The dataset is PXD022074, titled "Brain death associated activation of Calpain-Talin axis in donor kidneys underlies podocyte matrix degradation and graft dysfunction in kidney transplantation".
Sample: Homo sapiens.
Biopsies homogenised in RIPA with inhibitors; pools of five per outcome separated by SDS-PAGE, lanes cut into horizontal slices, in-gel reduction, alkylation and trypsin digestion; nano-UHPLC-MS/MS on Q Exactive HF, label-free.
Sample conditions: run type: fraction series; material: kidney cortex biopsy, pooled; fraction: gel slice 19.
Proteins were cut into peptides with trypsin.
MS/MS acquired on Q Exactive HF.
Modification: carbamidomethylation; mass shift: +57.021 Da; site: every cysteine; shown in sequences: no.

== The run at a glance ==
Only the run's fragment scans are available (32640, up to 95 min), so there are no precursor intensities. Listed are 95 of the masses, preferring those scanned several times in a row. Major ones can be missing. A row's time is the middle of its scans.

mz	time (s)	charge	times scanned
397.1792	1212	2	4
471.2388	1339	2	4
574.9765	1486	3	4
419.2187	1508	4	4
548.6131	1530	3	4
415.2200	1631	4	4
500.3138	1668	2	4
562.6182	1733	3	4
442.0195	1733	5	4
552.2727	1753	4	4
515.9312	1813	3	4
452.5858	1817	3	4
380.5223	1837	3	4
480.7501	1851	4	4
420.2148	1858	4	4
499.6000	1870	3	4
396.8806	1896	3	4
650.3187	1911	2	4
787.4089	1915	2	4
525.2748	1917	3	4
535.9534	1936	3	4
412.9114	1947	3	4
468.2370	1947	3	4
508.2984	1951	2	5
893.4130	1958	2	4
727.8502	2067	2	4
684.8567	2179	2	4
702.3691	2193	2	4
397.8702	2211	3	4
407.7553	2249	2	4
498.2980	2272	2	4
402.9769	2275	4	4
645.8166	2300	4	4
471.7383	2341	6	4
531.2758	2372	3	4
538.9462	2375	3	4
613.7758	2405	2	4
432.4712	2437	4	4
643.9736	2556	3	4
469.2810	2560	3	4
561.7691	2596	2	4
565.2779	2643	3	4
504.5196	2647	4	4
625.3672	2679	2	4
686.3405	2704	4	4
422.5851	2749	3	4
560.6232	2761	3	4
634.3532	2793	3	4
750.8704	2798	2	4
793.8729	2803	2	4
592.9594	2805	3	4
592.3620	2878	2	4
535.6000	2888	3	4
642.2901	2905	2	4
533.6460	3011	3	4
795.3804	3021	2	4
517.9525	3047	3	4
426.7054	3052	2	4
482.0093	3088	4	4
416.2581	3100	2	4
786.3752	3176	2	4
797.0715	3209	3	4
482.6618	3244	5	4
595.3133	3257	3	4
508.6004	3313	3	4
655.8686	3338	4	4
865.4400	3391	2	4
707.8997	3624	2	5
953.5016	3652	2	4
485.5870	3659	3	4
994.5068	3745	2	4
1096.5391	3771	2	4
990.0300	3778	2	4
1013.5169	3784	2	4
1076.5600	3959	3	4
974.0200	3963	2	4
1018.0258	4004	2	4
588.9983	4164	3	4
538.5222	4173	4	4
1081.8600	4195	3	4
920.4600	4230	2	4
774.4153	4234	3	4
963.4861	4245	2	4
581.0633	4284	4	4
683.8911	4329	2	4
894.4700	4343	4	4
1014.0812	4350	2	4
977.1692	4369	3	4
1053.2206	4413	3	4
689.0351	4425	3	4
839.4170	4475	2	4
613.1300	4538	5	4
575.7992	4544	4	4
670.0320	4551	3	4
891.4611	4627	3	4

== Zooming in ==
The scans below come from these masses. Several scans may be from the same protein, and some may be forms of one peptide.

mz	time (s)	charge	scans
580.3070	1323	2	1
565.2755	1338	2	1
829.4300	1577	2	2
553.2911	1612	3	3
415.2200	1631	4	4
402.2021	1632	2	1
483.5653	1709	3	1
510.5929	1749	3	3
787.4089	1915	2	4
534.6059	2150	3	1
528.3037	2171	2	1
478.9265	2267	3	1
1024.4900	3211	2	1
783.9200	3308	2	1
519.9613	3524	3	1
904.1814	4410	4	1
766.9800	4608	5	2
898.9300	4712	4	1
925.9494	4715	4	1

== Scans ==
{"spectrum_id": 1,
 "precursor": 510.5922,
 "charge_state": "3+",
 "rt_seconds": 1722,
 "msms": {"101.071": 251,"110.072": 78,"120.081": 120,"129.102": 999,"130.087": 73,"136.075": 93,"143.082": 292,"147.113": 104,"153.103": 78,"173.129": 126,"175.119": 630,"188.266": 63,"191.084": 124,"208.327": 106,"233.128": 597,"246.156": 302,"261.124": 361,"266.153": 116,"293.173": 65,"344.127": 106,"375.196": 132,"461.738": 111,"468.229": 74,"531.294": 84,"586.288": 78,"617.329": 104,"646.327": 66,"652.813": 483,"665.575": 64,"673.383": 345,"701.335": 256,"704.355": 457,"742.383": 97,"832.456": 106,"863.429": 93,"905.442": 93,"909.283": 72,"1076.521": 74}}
Assignment: KPPMDEKSLEEAR
Reliability: secure
Not ruled out: none found
Protein: Glutathione S-transferase A1 (GSTA1, P08263) (or a close relative)
Fragment ions: 175.119 y1, 246.156 y2, 375.196 y3, 617.329 y5, 704.355 y6, 832.456 y7, 1076.521 y9, 652.813 y11^2+, 701.335 y12^2+, 153.103 b3-18^2+, 344.127 internal PMD

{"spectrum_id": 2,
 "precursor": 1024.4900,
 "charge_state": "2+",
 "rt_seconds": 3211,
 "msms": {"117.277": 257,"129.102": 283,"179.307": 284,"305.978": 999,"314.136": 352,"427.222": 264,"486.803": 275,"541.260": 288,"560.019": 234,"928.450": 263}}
Assignment: (+26)-EGTINVHDVETQFNQYK
Reliability: uncertain
Not ruled out: none found
Protein: Mucin-1 (MUC1, P15941), if the peptide is right
Fragment ions: 928.450 y7, 314.136 b3, 427.222 b4, 541.260 b5, 129.102 y1-18

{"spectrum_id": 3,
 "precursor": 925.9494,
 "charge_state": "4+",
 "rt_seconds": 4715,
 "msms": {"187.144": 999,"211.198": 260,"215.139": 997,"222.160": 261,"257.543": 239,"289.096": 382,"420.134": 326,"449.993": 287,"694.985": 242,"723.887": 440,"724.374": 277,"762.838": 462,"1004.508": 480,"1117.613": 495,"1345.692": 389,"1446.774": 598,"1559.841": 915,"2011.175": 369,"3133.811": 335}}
Assignment: ITNDCPEHLESIDVMCQVLTDLIDEEVKSGIK
Reliability: uncertain
Not ruled out: none found
Protein: Lysophospholipase-like protein 1 (LYPLAL1, Q5VWZ2), if the peptide is right
Fragment ions: 1004.508 y9, 1117.613 y10, 1446.774 y13, 723.887 y13^2+, 1559.841 y14, 215.139 b2, 762.838 b13^2+, 187.144 a2, 289.096 internal CQ, 420.134 internal MCQ

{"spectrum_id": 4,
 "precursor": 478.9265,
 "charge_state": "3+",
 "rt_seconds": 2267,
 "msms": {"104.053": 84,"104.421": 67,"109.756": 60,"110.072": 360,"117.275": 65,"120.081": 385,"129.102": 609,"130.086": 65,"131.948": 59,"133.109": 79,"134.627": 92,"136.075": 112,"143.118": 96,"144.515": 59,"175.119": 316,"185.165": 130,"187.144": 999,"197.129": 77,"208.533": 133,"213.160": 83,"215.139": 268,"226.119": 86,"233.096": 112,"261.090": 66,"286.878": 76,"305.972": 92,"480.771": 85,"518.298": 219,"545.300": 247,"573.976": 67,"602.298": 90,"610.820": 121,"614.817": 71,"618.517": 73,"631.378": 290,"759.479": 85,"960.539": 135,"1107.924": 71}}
Assignment: TLMESNKLETIR
Reliability: secure
Not ruled out: none found
Protein: Coiled-coil domain-containing protein 90B, mitochondrial (CCDC90B, Q9GZT6)
Fragment ions: 175.119 y1, 518.298 y4, 631.378 y5, 759.479 y6, 960.539 y8, 480.771 y8^2+, 545.300 y9^2+, 610.820 y10^2+, 215.139 b2, 602.298 y10-17^2+, 197.129 b2-18, 187.144 a2, 233.096 internal ME-28, 261.090 internal ME, 104.053 imm. M

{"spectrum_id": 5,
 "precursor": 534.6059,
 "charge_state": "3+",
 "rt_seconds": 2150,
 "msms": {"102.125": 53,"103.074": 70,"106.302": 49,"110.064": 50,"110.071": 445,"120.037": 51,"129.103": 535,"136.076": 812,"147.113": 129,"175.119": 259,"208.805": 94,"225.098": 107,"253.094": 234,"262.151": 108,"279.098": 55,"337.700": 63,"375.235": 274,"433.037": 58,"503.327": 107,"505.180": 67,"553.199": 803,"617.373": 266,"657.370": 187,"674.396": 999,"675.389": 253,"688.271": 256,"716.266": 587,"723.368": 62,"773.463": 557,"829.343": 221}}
Assignment: (fo)-SHGQDYLVGNKLSR
Reliability: favoured
Not ruled out: S(fo)HGQDYLVGNKLSR (outside chance)
Protein: Glutathione S-transferase A1 (GSTA1, P08263) (or a close relative)
Fragment ions (first sequence): 175.119 y1, 262.151 y2, 375.235 y3, 503.327 y4, 617.373 y5, 674.396 y6, 337.700 y6^2+, 773.463 y7, 253.094 b2, 553.199 b5, 716.266 b6, 829.343 b7, 657.370 y6-17, 225.098 a2, 688.271 a6, 279.098 internal DY, 110.071 imm. H, 136.076 imm. Y

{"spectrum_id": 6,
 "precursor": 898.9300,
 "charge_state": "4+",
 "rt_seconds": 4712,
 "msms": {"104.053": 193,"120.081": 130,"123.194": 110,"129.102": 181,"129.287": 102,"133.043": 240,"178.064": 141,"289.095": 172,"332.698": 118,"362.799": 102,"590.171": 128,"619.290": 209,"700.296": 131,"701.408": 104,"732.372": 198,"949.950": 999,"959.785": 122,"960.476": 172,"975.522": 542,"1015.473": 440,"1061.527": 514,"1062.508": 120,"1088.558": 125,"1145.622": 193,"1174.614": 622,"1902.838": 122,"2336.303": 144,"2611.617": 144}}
Assignment: FKITNDCPEHLESIDVMCQVLTDLIDEEVK at M+2
Reliability: uncertain
Not ruled out: FKITNDCPEHLESIDVMCQ(deam)VLTDLIDEEVK at M+1 (outside chance)
Protein: Lysophospholipase-like protein 1 (LYPLAL1, Q5VWZ2), if the peptide is right
Fragment ions (first sequence): 619.290 y5, 732.372 y6, 960.476 y8, 1061.527 y9, 1174.614 y10, 949.950 b16^2+, 1015.473 b17^2+, 129.102 y1-18, 289.095 internal CQ, 104.053 imm. M, 120.081 imm. F, 133.043 imm. C(cam)

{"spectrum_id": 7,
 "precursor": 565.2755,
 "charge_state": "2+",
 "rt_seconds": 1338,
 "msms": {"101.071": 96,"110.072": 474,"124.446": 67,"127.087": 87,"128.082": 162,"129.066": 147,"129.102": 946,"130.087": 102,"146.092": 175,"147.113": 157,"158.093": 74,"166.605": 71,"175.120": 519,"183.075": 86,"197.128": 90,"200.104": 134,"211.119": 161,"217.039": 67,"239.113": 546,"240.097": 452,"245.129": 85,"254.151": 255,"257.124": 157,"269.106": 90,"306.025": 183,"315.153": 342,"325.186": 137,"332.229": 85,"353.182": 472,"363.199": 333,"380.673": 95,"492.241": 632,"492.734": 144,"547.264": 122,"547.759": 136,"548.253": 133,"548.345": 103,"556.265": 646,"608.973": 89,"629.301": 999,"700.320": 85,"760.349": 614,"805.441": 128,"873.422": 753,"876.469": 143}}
Assignment: QQLMHETSR
Reliability: secure
Not ruled out: none found
Protein: Coiled-coil domain-containing protein 90B, mitochondrial (CCDC90B, Q9GZT6)
Fragment ions: 175.120 y1, 363.199 y3, 492.241 y4, 629.301 y5, 315.153 y5^2+, 380.673 y6^2+, 873.422 y7, 257.124 b2, 158.093 y1-17, 492.734 y8-17^2+, 239.113 b2-18, 240.097 b2-17, 353.182 b3-17, 101.071 a1, 556.265 prec-18^2+, 245.129 internal LM, 269.106 internal MH, 110.072 imm. H

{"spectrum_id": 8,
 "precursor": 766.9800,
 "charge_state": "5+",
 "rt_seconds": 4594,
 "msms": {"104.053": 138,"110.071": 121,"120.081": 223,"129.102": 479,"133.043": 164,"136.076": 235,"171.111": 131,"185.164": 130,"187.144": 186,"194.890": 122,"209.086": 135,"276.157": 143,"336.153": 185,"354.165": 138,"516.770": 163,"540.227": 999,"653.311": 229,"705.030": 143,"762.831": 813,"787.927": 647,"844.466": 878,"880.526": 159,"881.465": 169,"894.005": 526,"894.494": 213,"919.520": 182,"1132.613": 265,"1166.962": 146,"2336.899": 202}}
Assignment: ITNDCPEHLESIDVMCQVLTDLIDEEVKSGIKK at M+2
Reliability: uncertain
Not ruled out: none found
Protein: Lysophospholipase-like protein 1 (LYPLAL1, Q5VWZ2), if the peptide is right
Fragment ions: 1132.613 y10, 787.927 y14^2+, 844.466 y15^2+, 894.005 y16^2+, 762.831 b13^2+, 129.102 y1-18, 187.144 a2, 171.111 internal GI, 104.053 imm. M, 110.071 imm. H, 133.043 imm. C(cam)

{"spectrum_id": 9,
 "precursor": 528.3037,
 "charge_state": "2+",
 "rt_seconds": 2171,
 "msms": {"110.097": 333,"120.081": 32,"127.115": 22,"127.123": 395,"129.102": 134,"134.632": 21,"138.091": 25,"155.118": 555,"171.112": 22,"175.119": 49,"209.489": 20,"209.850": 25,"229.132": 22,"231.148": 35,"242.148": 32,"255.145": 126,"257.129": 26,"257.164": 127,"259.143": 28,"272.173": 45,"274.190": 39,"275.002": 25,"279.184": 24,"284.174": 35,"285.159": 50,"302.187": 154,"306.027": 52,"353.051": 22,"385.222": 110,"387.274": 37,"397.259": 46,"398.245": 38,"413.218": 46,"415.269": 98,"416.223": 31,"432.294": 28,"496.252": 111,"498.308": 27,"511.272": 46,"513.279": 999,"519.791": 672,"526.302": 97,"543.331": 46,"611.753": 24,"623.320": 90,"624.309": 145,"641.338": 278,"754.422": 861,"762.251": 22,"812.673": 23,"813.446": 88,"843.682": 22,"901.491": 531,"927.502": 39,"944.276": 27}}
Assignment: (+26)-KFLQPGSPR
Reliability: probable
Not ruled out: none found
Protein: Glutathione S-transferase A1 (GSTA1, P08263) (or a close relative)
Fragment ions: 175.119 y1, 272.173 y2, 416.223 y4, 513.279 y5, 641.338 y6, 754.422 y7, 901.491 y8, 155.118 b1, 302.187 b2, 415.269 b3, 543.331 b4, 255.145 y2-17, 496.252 y5-17, 624.309 y6-17, 284.174 b2-18, 285.159 b2-17, 397.259 b3-18, 398.245 b3-17, 526.302 b4-17, 127.123 a1, 274.190 a2, 387.274 a3, 519.791 prec-17^2+, 242.148 internal LQ, 120.081 imm. F

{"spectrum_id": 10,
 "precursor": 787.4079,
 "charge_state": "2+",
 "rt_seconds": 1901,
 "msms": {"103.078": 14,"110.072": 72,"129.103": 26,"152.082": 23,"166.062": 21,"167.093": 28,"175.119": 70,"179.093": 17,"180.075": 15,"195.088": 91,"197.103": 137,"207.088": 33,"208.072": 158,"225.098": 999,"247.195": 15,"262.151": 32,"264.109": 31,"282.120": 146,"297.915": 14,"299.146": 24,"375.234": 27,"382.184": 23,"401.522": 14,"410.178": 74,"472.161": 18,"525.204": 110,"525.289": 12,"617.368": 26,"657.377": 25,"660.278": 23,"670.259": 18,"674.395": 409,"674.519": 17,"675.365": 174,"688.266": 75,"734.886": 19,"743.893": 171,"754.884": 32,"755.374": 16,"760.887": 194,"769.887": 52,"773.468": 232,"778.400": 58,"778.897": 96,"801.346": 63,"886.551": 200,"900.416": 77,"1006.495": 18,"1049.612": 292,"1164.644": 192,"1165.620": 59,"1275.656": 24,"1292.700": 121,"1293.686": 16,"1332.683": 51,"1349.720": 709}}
Assignment: SHGQDYLVGNKLSR
Reliability: secure
Not ruled out: none found
Protein: Glutathione S-transferase A1 (GSTA1, P08263) (or a close relative)
Fragment ions: 175.119 y1, 262.151 y2, 375.234 y3, 617.368 y5, 674.395 y6, 773.468 y7, 886.551 y8, 1049.612 y9, 1164.644 y10, 1292.700 y11, 1349.720 y12, 675.365 y12^2+, 743.893 y13^2+, 225.098 b2, 282.120 b3, 410.178 b4, 525.204 b5, 688.266 b6, 801.346 b7, 900.416 b8, 657.377 y6-17, 1275.656 y11-17, 1332.683 y12-17, 734.886 y13-18^2+, 207.088 b2-18, 264.109 b3-18, 670.259 b6-18, 197.103 a2, 382.184 a4, 660.278 a6, 778.400 prec-18^2+, 778.897 prec-17^2+, 167.093 internal HG-28, 195.088 internal HG, 110.072 imm. H

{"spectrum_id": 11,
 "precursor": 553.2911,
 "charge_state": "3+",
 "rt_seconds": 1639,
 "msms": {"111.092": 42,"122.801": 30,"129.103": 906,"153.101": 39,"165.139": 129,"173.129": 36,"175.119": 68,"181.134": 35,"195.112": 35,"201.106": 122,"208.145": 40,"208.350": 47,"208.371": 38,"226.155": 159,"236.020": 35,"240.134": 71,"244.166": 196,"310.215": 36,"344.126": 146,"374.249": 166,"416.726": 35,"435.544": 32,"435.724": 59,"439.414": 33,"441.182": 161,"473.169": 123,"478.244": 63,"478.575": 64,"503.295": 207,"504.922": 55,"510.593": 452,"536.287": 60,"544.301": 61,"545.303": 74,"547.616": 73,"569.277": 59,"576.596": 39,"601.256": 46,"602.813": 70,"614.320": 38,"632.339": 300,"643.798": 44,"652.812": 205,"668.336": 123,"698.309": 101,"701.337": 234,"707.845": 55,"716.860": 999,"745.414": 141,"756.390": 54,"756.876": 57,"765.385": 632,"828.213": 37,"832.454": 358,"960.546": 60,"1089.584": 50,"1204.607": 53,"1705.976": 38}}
Relative to scan 1, the neutral mass is about 128.10 Da heavier. Shifted by that mass: that scan's y2 to 374.249 (y3 here), y3 to 503.295 (y4 here), y5 to 745.414 (y6 here), y6 to 832.454 (y7 here), y7 to 960.546 (y8 here).
Assignment: KPPMDEKSLEEARK
Reliability: secure
Not ruled out: none found
Protein: Glutathione S-transferase A1 (GSTA1, P08263) (or a close relative)
Fragment ions: 374.249 y3, 503.295 y4, 632.339 y5, 745.414 y6, 832.454 y7, 416.726 y7^2+, 960.546 y8, 1089.584 y9, 545.303 y9^2+, 1204.607 y10, 602.813 y10^2+, 668.336 y11^2+, 716.860 y12^2+, 478.244 y12^3+, 765.385 y13^2+, 510.593 y13^3+, 226.155 b2, 569.277 b5, 698.309 b6, 756.390 b13^2+, 129.103 y1-18, 614.320 y5-18, 536.287 y9-18^2+, 707.845 y12-18^2+, 756.876 y13-17^2+, 208.145 b2-18, 153.101 b3-18^2+, 547.616 prec-17^3+, 195.112 internal PP, 344.126 internal PMD, 441.182 internal PPMD, 473.169 internal PMDE, 478.575 y12^3+ 13C

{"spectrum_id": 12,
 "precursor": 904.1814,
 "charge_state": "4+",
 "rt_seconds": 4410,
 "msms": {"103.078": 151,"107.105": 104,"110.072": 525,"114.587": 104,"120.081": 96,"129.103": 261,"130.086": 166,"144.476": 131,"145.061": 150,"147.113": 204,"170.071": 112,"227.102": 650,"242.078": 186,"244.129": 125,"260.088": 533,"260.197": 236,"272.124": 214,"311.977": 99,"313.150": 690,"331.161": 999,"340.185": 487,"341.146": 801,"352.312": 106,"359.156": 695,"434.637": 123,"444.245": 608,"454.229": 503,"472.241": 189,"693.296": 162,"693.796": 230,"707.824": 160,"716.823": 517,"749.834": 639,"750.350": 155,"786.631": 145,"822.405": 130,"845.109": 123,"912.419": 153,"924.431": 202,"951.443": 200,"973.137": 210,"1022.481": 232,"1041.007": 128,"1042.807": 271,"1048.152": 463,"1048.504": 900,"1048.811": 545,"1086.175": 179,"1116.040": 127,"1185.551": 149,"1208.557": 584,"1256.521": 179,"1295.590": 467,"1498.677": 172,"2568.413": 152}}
Assignment: SN(deam)GVLPELFQCHGTADELVLHSWAEETNSMLK
Reliability: probable
Not ruled out: none found
Protein: Lysophospholipase-like protein 1 (LYPLAL1, Q5VWZ2)
Fragment ions: 147.113 y1, 260.197 y2, 822.405 y7, 951.443 y8, 1022.481 y9, 1208.557 y10, 1295.590 y11, 716.823 y12^2+, 1116.040 y20^2+, 1048.152 y27^3+, 260.088 b3, 359.156 b4, 472.241 b5, 129.103 y1-18, 130.086 y1-17, 707.824 y12-18^2+, 242.078 b3-18, 341.146 b4-18, 454.229 b5-18, 331.161 a4, 444.245 a5, 227.102 internal PE, 272.124 internal N(deam)GV, 340.185 internal LPE, 110.072 imm. H, 120.081 imm. F

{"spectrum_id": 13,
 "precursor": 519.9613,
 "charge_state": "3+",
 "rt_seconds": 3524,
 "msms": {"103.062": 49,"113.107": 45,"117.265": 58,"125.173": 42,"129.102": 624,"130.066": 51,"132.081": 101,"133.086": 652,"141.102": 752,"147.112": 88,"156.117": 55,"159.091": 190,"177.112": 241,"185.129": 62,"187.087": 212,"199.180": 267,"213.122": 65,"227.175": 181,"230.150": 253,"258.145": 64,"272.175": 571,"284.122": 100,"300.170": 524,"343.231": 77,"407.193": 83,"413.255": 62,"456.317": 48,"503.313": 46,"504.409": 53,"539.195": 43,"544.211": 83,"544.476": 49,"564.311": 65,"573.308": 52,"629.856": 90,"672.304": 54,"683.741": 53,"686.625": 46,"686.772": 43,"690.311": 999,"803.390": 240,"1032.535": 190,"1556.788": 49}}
Assignment: LWILTKLPGEMEK
Reliability: secure
Not ruled out: none found
Protein: Lysophospholipase-like protein 1 (LYPLAL1, Q5VWZ2)
Fragment ions: 147.112 y1, 407.193 y3, 690.311 y6, 803.390 y7, 1032.535 y9, 573.308 y10^2+, 629.856 y11^2+, 300.170 b2, 413.255 b3, 129.102 y1-18, 258.145 y2-18, 130.066 y2-17^2+, 672.304 y6-18, 564.311 y10-18^2+, 503.313 b9-17^2+, 272.175 a2, 199.180 internal IL-28, 227.175 internal IL, 230.150 internal TK, 284.122 internal PGE, 343.231 internal LTK, 456.317 internal ILTK, 159.091 imm. W

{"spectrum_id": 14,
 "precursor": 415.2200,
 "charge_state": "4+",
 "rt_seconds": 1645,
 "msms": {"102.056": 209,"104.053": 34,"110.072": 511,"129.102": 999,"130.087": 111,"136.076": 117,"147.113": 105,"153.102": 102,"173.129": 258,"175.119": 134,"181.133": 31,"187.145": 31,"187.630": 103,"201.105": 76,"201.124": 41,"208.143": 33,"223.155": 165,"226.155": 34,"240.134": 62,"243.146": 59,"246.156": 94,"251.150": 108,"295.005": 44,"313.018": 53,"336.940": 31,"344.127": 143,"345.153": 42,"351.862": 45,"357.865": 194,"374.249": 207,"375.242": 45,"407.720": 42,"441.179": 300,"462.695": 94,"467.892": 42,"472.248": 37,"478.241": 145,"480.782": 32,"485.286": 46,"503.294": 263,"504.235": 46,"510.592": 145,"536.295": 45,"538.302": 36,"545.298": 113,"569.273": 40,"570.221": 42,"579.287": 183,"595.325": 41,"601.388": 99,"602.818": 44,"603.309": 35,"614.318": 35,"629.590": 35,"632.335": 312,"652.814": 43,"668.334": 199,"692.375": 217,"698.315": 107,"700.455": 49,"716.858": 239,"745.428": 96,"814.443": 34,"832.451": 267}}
The same neutral mass as scan 11, at another charge and at about the same time. Shared peaks include scan 11's y6, y7, y9^2+, y10^2+, y11^2+, y12^2+, y12^3+ and y13^3+.
Assignment: KPPMDEKSLEEARK
Reliability: secure
Not ruled out: none found
Protein: Glutathione S-transferase A1 (GSTA1, P08263) (or a close relative)
Fragment ions: 147.113 y1, 374.249 y3, 187.630 y3^2+, 503.294 y4, 632.335 y5, 745.428 y6, 832.451 y7, 480.782 y8^2+, 545.298 y9^2+, 602.818 y10^2+, 668.334 y11^2+, 716.858 y12^2+, 478.241 y12^3+, 510.592 y13^3+, 226.155 b2, 569.273 b5, 698.315 b6, 129.102 y1-18, 130.087 y1-17, 485.286 y4-18, 243.146 y4-18^2+, 614.318 y5-18, 814.443 y7-18, 407.720 y7-18^2+, 536.295 y9-18^2+, 208.143 b2-18, 153.102 b3-18^2+, 344.127 internal PMD, 441.179 internal PPMD, 570.221 internal PPMDE, 102.056 imm. E, 104.053 imm. M

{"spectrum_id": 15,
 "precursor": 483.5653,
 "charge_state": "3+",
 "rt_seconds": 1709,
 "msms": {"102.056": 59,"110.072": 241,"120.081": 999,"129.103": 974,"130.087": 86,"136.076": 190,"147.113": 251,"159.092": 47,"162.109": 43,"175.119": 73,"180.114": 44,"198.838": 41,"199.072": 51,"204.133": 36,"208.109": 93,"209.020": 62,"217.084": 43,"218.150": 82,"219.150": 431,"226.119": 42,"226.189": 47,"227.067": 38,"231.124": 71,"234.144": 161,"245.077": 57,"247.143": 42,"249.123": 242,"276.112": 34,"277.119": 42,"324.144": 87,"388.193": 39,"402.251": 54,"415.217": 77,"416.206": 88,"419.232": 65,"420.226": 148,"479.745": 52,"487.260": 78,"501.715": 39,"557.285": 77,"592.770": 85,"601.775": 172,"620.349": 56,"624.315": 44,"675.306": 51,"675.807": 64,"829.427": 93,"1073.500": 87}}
Assignment: VFEDESGKHWSK
Reliability: secure
Not ruled out: none found
Protein: D-aminoacyl-tRNA deacylase 1 (DTD1, Q8TEA8)
Fragment ions: 147.113 y1, 234.144 y2, 420.226 y3, 557.285 y4, 829.427 y7, 415.217 y7^2+, 479.745 y8^2+, 1073.500 y9, 601.775 y10^2+, 675.306 y11^2+, 247.143 b2, 129.103 y1-18, 130.087 y1-17, 592.770 y10-18^2+, 219.150 a2, 199.072 internal ES-18, 217.084 internal ES, 227.067 internal ED-18, 245.077 internal ED, 249.123 internal FE-28, 277.119 internal FE, 324.144 internal HW, 102.056 imm. E, 110.072 imm. H, 120.081 imm. F, 159.092 imm. W, 675.807 y11^2+ 13C

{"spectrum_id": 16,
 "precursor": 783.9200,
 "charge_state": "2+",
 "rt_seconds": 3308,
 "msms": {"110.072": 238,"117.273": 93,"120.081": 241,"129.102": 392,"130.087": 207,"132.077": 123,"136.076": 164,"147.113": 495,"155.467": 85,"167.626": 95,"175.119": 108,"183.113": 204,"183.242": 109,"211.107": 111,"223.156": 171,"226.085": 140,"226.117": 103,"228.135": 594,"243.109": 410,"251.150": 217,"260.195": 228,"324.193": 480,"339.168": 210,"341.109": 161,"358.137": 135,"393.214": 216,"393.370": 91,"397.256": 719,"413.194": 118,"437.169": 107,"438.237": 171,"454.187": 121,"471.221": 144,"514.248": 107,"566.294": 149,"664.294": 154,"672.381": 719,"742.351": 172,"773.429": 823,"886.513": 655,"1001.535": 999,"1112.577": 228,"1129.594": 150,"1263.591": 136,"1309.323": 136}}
Assignment: (pyro)-QVLNQDLTFQHIK
Reliability: secure
Not ruled out: none found
Protein: Lysophospholipase-like protein 1 (LYPLAL1, Q5VWZ2)
Fragment ions: 147.113 y1, 260.195 y2, 397.256 y3, 672.381 y5, 773.429 y6, 886.513 y7, 1001.535 y8, 1129.594 y9, 211.107 b2, 324.193 b3, 438.237 b4, 566.294 b5, 129.102 y1-18, 130.087 y1-17, 1112.577 y9-17, 664.294 b6-17, 183.113 a2, 223.156 internal HI-28, 228.135 internal LN, 243.109 internal NQ, 251.150 internal HI, 358.137 internal NQD, 413.194 internal FQH, 471.221 internal LNQD, 110.072 imm. H, 120.081 imm. F

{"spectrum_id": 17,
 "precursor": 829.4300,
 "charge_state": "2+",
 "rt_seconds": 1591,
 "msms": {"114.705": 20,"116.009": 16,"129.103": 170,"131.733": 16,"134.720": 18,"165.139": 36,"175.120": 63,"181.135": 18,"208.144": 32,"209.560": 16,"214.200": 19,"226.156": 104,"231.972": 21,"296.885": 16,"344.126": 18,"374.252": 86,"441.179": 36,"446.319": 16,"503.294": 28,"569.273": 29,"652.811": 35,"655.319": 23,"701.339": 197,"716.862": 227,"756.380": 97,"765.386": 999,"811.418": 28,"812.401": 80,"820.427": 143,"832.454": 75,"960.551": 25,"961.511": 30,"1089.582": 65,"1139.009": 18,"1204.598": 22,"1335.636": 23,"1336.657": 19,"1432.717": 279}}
Same neutral mass as scan 14, at another charge. Shared peaks include scan 14's b2, b5, y3, y4, y7 and y12^2+.
Assignment: KPPMDEKSLEEARK
Reliability: secure
Not ruled out: none found
Protein: Glutathione S-transferase A1 (GSTA1, P08263) (or a close relative)
Fragment ions: 374.252 y3, 503.294 y4, 832.454 y7, 960.551 y8, 1089.582 y9, 1432.717 y12, 716.862 y12^2+, 765.386 y13^2+, 226.156 b2, 569.273 b5, 756.380 b13^2+, 129.103 y1-18, 208.144 b2-18, 820.427 prec-18^2+, 344.126 internal PMD, 441.179 internal PPMD

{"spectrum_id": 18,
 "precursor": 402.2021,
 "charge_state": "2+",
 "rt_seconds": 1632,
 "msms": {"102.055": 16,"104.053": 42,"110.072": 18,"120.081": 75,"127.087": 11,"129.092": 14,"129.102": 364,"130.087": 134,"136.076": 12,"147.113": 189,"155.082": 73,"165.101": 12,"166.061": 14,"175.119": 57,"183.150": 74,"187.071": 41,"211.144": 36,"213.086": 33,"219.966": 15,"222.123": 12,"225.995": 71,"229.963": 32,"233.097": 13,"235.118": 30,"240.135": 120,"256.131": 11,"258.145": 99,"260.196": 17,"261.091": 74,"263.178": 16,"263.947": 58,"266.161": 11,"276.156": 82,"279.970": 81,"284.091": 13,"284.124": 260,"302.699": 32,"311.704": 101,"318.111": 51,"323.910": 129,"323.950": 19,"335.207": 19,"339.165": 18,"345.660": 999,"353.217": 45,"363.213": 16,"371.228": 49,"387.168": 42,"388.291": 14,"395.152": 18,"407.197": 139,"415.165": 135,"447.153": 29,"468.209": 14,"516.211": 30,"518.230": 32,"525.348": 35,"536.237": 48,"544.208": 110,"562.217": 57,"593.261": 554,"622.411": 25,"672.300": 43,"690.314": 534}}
Relative to scan 13, this peptide measures about 754.47 Da lighter. Shared peaks include that scan's y1, y3 and y6.
Assignment: LPGEMEK
Reliability: secure
Not ruled out: none found
Protein: Lysophospholipase-like protein 1 (LYPLAL1, Q5VWZ2)
Fragment ions: 147.113 y1, 276.156 y2, 407.197 y3, 536.237 y4, 593.261 y5, 690.314 y6, 345.660 y6^2+, 211.144 b2, 129.102 y1-18, 130.087 y1-17, 258.145 y2-18, 518.230 y4-18, 672.300 y6-18, 183.150 a2, 127.087 internal PG-28, 155.082 internal PG, 187.071 internal GE, 233.097 internal EM-28, 261.091 internal EM, 284.124 internal PGE, 318.111 internal GEM, 415.165 internal PGEM, 447.153 internal GEME, 544.208 internal PGEME, 102.055 imm. E, 104.053 imm. M

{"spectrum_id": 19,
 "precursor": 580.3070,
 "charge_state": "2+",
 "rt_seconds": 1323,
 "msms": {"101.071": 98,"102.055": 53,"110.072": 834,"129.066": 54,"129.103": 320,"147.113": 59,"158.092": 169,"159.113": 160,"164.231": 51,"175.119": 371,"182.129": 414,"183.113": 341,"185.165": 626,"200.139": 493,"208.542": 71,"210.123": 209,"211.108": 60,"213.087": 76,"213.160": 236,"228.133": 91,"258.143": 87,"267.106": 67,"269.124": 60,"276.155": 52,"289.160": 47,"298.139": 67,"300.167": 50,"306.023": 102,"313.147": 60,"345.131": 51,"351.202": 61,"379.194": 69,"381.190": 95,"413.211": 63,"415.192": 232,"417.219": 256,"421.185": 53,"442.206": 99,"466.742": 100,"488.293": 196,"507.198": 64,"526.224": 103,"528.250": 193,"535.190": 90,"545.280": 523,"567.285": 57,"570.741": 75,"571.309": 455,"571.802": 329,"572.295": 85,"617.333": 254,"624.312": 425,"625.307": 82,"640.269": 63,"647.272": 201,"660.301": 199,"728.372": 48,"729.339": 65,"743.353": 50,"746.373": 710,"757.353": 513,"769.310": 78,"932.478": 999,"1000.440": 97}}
Assignment: QVSVEEAKNR
Reliability: secure
Not ruled out: none found
Protein: Ras-related protein Ral-A (RALA, P11233)
Fragment ions: 175.119 y1, 289.160 y2, 488.293 y4, 617.333 y5, 746.373 y6, 932.478 y8, 466.742 y8^2+, 228.133 b2, 743.353 b7, 158.092 y1-17, 300.167 y5-18^2+, 728.372 y6-18, 210.123 b2-18, 211.108 b2-17, 298.139 b3-17, 101.071 a1, 200.139 a2, 102.055 imm. E

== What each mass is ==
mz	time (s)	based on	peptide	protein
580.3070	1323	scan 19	QVSVEEAKNR	RALA
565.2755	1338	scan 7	QQLMHETSR	CCDC90B
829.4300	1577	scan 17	KPPMDEKSLEEARK	GSTA1 (or a close relative)
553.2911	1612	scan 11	KPPMDEKSLEEARK	GSTA1 (or a close relative)
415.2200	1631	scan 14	KPPMDEKSLEEARK	GSTA1 (or a close relative)
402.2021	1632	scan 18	LPGEMEK	LYPLAL1
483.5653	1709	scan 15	VFEDESGKHWSK	DTD1
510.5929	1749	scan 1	KPPMDEKSLEEAR	GSTA1 (or a close relative)
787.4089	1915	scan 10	SHGQDYLVGNKLSR	GSTA1 (or a close relative)
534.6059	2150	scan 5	(fo)-SHGQDYLVGNKLSR (site uncertain)	GSTA1 (or a close relative)
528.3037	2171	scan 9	(+26)-KFLQPGSPR	GSTA1 (or a close relative)
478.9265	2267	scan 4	TLMESNKLETIR	CCDC90B
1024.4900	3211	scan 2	(+26)-EGTINVHDVETQFNQYK (only a guess)	MUC1, if the peptide is right
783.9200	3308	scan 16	(pyro)-QVLNQDLTFQHIK	LYPLAL1
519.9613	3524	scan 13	LWILTKLPGEMEK	LYPLAL1
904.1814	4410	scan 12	SN(deam)GVLPELFQCHGTADELVLHSWAEETNSMLK	LYPLAL1
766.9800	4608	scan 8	ITNDCPEHLESIDVMCQVLTDLIDEEVKSGIKK at M+2 (uncertain)	LYPLAL1, if the peptide is right
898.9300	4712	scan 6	FKITNDCPEHLESIDVMCQVLTDLIDEEVK at M+2 (uncertain)	LYPLAL1, if the peptide is right
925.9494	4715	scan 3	ITNDCPEHLESIDVMCQVLTDLIDEEVKSGIK (uncertain)	LYPLAL1, if the peptide is right

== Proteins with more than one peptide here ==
- Scans 1, 5, 9, 10, 11, 14 and 17: 4 peptides of Glutathione S-transferase A1 (GSTA1, P08263). These scans cover residues 142-155 and 196-218 of its 222 residues. Each could also come from a close relative.
- Scans 4 and 7: 2 peptides of Coiled-coil domain-containing protein 90B, mitochondrial (CCDC90B, Q9GZT6). These scans cover residues 153-161 and 222-233 of its 254 residues.
- Scans 12, 13, 16 and 18: 4 peptides of Lysophospholipase-like protein 1 (LYPLAL1, Q5VWZ2). These scans cover residues 43-55, 164-195 and 223-235 of its 237 residues. Scans 3, 6 and 8 may belong here too.